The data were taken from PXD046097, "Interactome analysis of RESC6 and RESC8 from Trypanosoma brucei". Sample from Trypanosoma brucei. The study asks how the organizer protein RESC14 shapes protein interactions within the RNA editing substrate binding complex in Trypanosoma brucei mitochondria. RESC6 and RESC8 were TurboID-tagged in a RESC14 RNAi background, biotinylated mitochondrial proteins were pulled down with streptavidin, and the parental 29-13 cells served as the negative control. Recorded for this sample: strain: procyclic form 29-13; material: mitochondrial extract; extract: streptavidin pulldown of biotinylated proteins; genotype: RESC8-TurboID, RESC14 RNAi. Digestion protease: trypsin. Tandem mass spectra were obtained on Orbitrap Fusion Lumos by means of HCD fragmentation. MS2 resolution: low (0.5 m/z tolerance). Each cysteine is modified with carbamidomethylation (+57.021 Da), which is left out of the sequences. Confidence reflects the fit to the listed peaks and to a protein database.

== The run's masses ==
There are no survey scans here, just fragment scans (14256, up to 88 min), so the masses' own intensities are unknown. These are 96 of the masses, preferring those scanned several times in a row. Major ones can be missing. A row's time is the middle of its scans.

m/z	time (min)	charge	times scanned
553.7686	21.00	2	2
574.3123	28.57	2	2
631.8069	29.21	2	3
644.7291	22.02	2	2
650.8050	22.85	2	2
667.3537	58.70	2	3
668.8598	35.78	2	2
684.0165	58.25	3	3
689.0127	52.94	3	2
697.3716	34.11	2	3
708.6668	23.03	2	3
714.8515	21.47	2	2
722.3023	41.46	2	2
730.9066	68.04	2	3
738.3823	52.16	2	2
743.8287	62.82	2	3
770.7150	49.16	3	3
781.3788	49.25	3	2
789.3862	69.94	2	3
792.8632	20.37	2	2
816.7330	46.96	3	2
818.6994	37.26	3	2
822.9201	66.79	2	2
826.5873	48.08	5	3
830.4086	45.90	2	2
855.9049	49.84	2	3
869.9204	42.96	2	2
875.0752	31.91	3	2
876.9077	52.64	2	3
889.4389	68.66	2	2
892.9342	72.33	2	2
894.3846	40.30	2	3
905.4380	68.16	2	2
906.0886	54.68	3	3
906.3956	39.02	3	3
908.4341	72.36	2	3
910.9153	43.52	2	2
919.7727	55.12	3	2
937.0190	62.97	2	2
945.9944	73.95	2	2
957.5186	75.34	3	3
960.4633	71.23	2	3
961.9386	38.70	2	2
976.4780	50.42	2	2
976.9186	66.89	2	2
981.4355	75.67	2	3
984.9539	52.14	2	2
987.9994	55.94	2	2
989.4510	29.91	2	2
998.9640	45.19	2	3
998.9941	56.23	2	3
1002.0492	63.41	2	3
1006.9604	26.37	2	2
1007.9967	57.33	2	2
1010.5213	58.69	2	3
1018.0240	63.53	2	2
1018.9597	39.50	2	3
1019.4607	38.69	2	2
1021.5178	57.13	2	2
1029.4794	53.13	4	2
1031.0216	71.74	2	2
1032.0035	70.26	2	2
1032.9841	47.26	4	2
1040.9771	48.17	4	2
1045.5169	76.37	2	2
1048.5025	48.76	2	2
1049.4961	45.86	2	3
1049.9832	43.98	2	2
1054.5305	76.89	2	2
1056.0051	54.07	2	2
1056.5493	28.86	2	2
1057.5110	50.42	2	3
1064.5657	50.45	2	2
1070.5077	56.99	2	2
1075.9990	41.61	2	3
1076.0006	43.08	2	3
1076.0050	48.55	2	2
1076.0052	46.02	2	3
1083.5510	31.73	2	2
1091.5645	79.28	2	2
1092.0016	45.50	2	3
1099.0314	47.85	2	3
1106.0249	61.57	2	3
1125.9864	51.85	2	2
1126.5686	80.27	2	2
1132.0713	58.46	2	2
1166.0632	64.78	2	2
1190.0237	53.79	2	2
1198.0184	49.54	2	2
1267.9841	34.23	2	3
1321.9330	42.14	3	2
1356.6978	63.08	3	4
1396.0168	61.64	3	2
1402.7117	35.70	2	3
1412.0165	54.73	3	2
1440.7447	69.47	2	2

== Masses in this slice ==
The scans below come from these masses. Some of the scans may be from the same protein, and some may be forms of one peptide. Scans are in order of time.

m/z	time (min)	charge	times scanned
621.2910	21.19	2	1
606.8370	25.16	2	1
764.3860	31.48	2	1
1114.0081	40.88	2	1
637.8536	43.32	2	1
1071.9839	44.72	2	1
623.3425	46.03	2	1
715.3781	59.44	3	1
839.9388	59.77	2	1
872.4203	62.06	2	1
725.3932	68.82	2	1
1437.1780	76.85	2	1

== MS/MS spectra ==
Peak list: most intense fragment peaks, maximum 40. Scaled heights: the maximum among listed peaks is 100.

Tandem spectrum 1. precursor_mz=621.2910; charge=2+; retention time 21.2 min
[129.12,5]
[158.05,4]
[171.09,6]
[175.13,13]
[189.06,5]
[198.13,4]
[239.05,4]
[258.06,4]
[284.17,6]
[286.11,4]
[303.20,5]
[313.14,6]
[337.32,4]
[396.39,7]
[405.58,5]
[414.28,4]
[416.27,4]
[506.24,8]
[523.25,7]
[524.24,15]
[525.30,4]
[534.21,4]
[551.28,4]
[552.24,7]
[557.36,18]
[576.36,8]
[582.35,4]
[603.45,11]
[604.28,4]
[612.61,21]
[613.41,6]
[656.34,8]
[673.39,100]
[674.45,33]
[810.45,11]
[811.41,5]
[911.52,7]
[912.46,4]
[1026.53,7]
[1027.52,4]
Peptide call: QSDTHPCLQR
Probability: 99%
Other possibilities: none in contention
Peak labels:
y(1)-NH3	158.05
y(1)	175.13
b(2)-H2O	198.13
y(2)-NH3	286.11
b(3)-H2O	313.14
y(5) 2+	337.32
b(4)-H2O	414.28
y(3)	416.27
b(5)-H2O	551.28
b(5)-NH3	552.24
y(9) 2+	557.36
y(4)	576.36
precursor-H2O 2+	612.61
y(5)-NH3	656.34
y(5)	673.39
y(5) iso1	674.45
y(6)	810.45
y(6) iso1	811.41
y(7)	911.52
y(7) iso1	912.46
y(8)	1026.53
y(8) iso1	1027.52

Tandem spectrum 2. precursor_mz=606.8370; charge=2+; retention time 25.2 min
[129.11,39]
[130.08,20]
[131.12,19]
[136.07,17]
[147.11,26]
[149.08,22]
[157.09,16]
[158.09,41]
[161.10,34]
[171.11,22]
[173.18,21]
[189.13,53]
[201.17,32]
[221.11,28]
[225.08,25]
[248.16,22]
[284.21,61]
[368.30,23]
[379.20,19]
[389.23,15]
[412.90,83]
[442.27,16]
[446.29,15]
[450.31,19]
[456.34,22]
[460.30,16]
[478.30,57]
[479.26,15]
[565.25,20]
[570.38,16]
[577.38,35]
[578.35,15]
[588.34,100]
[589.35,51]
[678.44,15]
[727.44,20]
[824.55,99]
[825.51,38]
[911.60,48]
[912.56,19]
Peptide call: TSLSPGSHVVTK
Probability: 99%
Other possibilities: none in contention
Peak labels:
y(1)-H2O	129.11
y(1)	147.11
a(2)	161.10
b(2)-H2O	171.11
b(2)	189.13
y(2)	248.16
b(3)-H2O	284.21
b(4)	389.23
y(8) 2+	412.90
y(4)	446.29
y(9) 2+	456.34
y(7)	727.44
y(8)	824.55
y(8) iso1	825.51
y(9)	911.60
y(9) iso1	912.56

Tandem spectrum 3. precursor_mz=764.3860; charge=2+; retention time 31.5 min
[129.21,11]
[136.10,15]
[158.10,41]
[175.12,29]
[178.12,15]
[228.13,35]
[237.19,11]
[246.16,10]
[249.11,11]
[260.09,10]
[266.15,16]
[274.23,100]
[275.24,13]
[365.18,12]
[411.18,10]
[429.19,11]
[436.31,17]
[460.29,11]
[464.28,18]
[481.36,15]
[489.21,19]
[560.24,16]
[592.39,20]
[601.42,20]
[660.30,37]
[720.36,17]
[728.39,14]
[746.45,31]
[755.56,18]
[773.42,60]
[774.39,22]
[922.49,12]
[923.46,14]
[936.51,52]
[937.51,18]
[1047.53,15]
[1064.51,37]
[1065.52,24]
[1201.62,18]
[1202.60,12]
Peptide call: INVHQYPSEADVR
Probability: 99%
Other possibilities: none in contention
Peak labels:
imm Y	136.10
y(1)-NH3	158.10
y(1)	175.12
b(2)	228.13
y(2)	274.23
a(4)	436.31
y(4)	460.29
b(4)	464.28
b(5)	592.39
y(10) 2+	601.42
y(7)	773.42
y(7) iso1	774.39
b(8)-NH3	922.49
y(8)	936.51
y(8) iso1	937.51
y(9)-NH3	1047.53
y(9)	1064.51
y(9) iso1	1065.52
y(10)	1201.62
y(10) iso1	1202.60

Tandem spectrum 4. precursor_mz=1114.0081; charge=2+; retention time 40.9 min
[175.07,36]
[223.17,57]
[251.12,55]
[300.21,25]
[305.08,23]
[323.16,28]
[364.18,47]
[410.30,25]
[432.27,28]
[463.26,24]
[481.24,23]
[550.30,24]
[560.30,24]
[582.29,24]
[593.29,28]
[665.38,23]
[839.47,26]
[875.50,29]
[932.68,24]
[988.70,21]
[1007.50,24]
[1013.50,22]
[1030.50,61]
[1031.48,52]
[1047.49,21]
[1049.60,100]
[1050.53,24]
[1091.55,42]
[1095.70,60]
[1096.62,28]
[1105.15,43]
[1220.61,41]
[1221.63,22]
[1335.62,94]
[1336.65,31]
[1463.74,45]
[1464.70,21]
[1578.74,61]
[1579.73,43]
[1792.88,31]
Peptide call: SYLADVDKDESETVNEAGER
Probability: 99%
Other possibilities: none in contention
Peak labels:
y(1)	175.07
a(2)	223.17
b(2)	251.12
b(3)	364.18
y(4)	432.27
b(5)	550.30
y(15) 2+	839.47
y(8) or b(8)-NH3	875.50
y(17) 2+	932.68
b(9)	1007.50
y(10)	1091.55
precursor-H2O 2+	1105.15
y(11)	1220.61
y(11) iso1	1221.63
y(12)	1335.62
y(12) iso1	1336.65
y(13)	1463.74
y(13) iso1	1464.70
y(14)	1578.74
y(14) iso1	1579.73
y(16)	1792.88

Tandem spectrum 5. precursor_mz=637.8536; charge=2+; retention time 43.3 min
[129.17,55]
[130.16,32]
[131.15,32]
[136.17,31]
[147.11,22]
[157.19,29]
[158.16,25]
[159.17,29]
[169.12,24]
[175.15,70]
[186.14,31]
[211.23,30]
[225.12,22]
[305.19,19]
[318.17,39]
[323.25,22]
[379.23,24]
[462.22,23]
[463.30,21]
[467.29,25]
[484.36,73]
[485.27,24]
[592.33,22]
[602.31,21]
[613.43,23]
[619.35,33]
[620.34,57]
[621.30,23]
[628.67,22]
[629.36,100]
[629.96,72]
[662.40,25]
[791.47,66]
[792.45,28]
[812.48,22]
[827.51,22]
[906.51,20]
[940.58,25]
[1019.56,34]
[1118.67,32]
Peptide call: RVLDEITLCR
Probability: 50%
Other possibilities: RVLDELTLCR, 50%
Peak labels (top candidate):
a(1)	129.17
y(1)-H2O	157.19
y(1)	175.15
y(2)-NH3	318.17
b(4)-NH3	467.29
b(4)	484.36
b(4) iso1	485.27
b(5)	613.43
y(5)	662.40
y(6)	791.47
y(6) iso1	792.45
b(7)	827.51
y(7)	906.51
b(8)	940.58
y(8)	1019.56
y(9)	1118.67

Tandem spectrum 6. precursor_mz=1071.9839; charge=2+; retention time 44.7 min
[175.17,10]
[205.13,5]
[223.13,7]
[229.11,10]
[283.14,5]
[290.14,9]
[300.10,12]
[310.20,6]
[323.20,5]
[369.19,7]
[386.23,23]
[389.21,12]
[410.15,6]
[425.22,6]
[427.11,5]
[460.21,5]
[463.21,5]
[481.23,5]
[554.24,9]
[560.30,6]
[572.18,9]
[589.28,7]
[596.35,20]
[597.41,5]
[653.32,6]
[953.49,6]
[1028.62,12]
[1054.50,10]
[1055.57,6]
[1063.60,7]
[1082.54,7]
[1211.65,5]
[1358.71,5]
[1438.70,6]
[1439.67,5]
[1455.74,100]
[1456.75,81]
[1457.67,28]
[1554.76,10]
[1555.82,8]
Peptide call: NGGACEVPFEENNEPIPNR
Probability: 99%
Other possibilities: none in contention
Peak labels:
y(1)	175.17
b(3)	229.11
b(4)-NH3	283.14
b(4)	300.10
y(3)-NH3	369.19
y(3)	386.23
b(5)	460.21
y(4)-H2O	481.23
b(6)-NH3	572.18
b(6)	589.28
y(5)	596.35
y(5) iso1	597.41
y(8)	953.49
y(9)	1082.54
y(10)	1211.65
y(11)	1358.71
y(12)-NH3	1438.70
y(12)-NH3 iso1	1439.67
y(12)	1455.74
y(12) iso1	1456.75
y(13)	1554.76
y(13) iso1	1555.82

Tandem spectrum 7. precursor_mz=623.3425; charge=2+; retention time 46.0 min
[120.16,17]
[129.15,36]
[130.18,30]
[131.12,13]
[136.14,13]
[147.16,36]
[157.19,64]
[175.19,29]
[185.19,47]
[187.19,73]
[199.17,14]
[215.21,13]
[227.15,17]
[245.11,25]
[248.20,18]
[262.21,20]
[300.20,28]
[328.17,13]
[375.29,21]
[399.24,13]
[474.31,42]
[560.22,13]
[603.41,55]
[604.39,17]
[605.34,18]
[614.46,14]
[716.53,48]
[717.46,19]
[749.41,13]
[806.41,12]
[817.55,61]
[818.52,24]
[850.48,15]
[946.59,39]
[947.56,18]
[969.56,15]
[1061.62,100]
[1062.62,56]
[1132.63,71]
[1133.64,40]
Peptide call: IADETLEVISR
Probability: 99%
Other possibilities: none in contention
Peak labels:
a(2)	157.19
y(1)	175.19
b(2)	185.19
y(2)-NH3	245.11
y(2)	262.21
b(3)	300.20
y(3)	375.29
y(4)	474.31
y(5)	603.41
y(5) iso1	604.39
precursor-H2O 2+	614.46
y(6)	716.53
y(6) iso1	717.46
y(7)	817.55
y(7) iso1	818.52
y(8)	946.59
y(8) iso1	947.56
y(9)	1061.62
y(9) iso1	1062.62
y(10)	1132.63
y(10) iso1	1133.64

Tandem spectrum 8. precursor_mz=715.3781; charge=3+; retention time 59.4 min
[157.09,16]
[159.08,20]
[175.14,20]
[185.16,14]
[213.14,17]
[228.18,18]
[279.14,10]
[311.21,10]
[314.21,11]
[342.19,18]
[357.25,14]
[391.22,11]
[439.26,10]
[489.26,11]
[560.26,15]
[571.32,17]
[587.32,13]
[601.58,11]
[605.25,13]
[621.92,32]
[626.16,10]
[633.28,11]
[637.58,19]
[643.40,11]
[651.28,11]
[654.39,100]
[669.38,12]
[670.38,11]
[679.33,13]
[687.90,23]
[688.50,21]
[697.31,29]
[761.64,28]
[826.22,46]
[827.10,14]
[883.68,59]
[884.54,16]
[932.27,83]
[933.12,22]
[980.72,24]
Peptide call: AIPPDEFTAIFNTRPVAER
Probability: 99%
Other possibilities: none in contention
Peak labels:
a(2) or y(1)-H2O	157.09
y(1)	175.14
b(2)	185.16
y(3)-H2O	357.25
y(5)	571.32
b(6)-H2O	605.25
y(16) 3+	621.92
y(11) 2+	637.58
y(17) 3+	654.39
y(12) 2+	687.90
y(13) 2+	761.64
y(14) 2+	826.22
y(15) 2+	883.68
y(16) 2+	932.27
y(17) 2+	980.72

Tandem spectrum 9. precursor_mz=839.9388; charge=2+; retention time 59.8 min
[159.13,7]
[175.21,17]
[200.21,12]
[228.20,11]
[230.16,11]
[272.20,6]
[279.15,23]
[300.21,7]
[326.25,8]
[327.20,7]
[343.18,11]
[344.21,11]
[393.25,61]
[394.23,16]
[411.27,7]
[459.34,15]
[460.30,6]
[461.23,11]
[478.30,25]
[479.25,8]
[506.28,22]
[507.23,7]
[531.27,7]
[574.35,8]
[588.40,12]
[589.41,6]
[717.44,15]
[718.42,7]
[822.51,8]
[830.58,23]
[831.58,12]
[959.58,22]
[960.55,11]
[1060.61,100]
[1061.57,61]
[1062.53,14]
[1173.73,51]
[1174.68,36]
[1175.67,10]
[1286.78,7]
Peptide call: YDNLITELEEGVKR
Probability: 99%
Other possibilities: none in contention
Peak labels:
y(1)	175.21
b(2)	279.15
b(3)	393.25
b(3) iso1	394.23
y(4)	459.34
y(4) iso1	460.30
a(4)	478.30
b(4)	506.28
b(4) iso1	507.23
y(5)	588.40
y(5) iso1	589.41
y(6)	717.44
y(6) iso1	718.42
y(7)	830.58
y(7) iso1	831.58
y(8)	959.58
y(8) iso1	960.55
y(9)	1060.61
y(9) iso1	1061.57
y(10)	1173.73
y(10) iso1	1174.68
y(11)	1286.78

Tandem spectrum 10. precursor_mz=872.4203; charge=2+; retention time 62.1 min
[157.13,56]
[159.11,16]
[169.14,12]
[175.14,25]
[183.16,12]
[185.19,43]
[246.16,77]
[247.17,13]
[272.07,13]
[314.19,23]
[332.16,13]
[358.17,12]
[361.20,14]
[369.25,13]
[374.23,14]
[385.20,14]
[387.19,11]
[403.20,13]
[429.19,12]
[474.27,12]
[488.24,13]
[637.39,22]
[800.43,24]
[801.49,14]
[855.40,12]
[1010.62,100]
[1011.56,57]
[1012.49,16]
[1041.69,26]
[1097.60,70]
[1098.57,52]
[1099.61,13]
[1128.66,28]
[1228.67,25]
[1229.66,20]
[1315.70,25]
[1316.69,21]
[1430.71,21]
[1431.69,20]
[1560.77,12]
Peptide call: ALEDSMSPIYYLDAR
Probability: 99%
Other possibilities: none in contention
Peak labels:
a(2)	157.13
y(1)	175.14
b(2)	185.19
y(2)	246.16
b(3)	314.19
y(3)	361.20
b(4)	429.19
y(4)	474.27
a(5)	488.24
y(5)	637.39
y(6)	800.43
y(6) iso1	801.49
y(8)	1010.62
y(8) iso1	1011.56
y(9)	1097.60
y(9) iso1	1098.57
y(10)	1228.67
y(10) iso1	1229.66
y(11)	1315.70
y(11) iso1	1316.69
y(12)	1430.71
y(12) iso1	1431.69

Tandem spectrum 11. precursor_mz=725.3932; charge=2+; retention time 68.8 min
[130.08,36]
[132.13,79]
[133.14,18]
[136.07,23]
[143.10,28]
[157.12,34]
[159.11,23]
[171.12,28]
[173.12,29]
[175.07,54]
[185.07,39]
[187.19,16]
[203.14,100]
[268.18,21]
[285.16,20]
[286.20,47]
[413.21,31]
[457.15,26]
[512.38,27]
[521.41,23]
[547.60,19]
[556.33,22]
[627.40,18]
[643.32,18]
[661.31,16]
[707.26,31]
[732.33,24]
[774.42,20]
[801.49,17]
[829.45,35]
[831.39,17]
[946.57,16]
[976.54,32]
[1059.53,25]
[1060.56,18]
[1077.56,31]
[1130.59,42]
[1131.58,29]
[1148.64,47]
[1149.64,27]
Peptide call: TTTLFQHFTAVAL
Probability: 98%
Other possibilities: none in contention
Peak labels:
y(1)	132.13
a(2)	175.07
b(2)-H2O or y(2)-H2O	185.07
y(2) or b(2)	203.14
y(3)-NH3	285.16
b(3)-H2O	286.20
a(7)	801.49
b(7)	829.45
b(8)	976.54
b(9)-H2O	1059.53
b(9)	1077.56
b(10)-H2O	1130.59
b(10)	1148.64
b(10) iso1	1149.64

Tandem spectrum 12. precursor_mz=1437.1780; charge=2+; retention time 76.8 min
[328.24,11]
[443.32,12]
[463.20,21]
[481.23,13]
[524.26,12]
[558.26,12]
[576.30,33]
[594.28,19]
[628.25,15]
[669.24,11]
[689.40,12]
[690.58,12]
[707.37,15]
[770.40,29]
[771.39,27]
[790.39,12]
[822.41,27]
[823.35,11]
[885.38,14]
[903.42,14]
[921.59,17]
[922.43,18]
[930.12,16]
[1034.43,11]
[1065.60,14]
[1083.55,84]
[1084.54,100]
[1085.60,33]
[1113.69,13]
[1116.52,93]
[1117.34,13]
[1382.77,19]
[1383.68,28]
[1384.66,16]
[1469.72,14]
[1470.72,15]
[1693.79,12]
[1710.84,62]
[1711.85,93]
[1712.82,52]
Peptide call: unknown

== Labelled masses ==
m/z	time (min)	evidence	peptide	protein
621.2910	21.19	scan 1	QSDTHPCLQR	Tb08.26E13.310
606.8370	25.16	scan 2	TSLSPGSHVVTK	Aconitate hydratase (Q388J9)
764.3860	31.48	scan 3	INVHQYPSEADVR	AQP1
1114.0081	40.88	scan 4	SYLADVDKDESETVNEAGER	Tb07.28B13.860
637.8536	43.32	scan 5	RVLDEITLCR (I or L uncertain)	-
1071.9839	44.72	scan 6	NGGACEVPFEENNEPIPNR	AQP1
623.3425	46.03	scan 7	IADETLEVISR	Tb08.26E13.310
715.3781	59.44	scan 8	AIPPDEFTAIFNTRPVAER	Tb07.28B13.860
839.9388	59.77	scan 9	YDNLITELEEGVKR	Tb07.22O10.400
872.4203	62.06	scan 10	ALEDSMSPIYYLDAR	Uncharacterized protein (Q38A46)
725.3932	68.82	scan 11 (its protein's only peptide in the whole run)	TTTLFQHFTAVAL	Tb05.30H13.320 (rests on one peptide)
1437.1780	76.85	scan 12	unknown	-

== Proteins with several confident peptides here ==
- Scans 1 and 7: 2 peptides of Succinate dehydrogenase subunit (Tb08.26E13.310, Q57X18). These scans cover residues 297-307 and 321-330 of its 333 residues.
- Scans 3 and 6: 2 peptides of Aquaglyceroporin-1 (AQP1, Q6ZXT4). These scans cover residues 6-18 and 24-42 of its 321 residues.
- Scans 4 and 8: 2 peptides of Uncharacterized protein (Tb07.28B13.860, Q57WE2). These scans cover residues 87-105 and 174-193 of its 807 residues.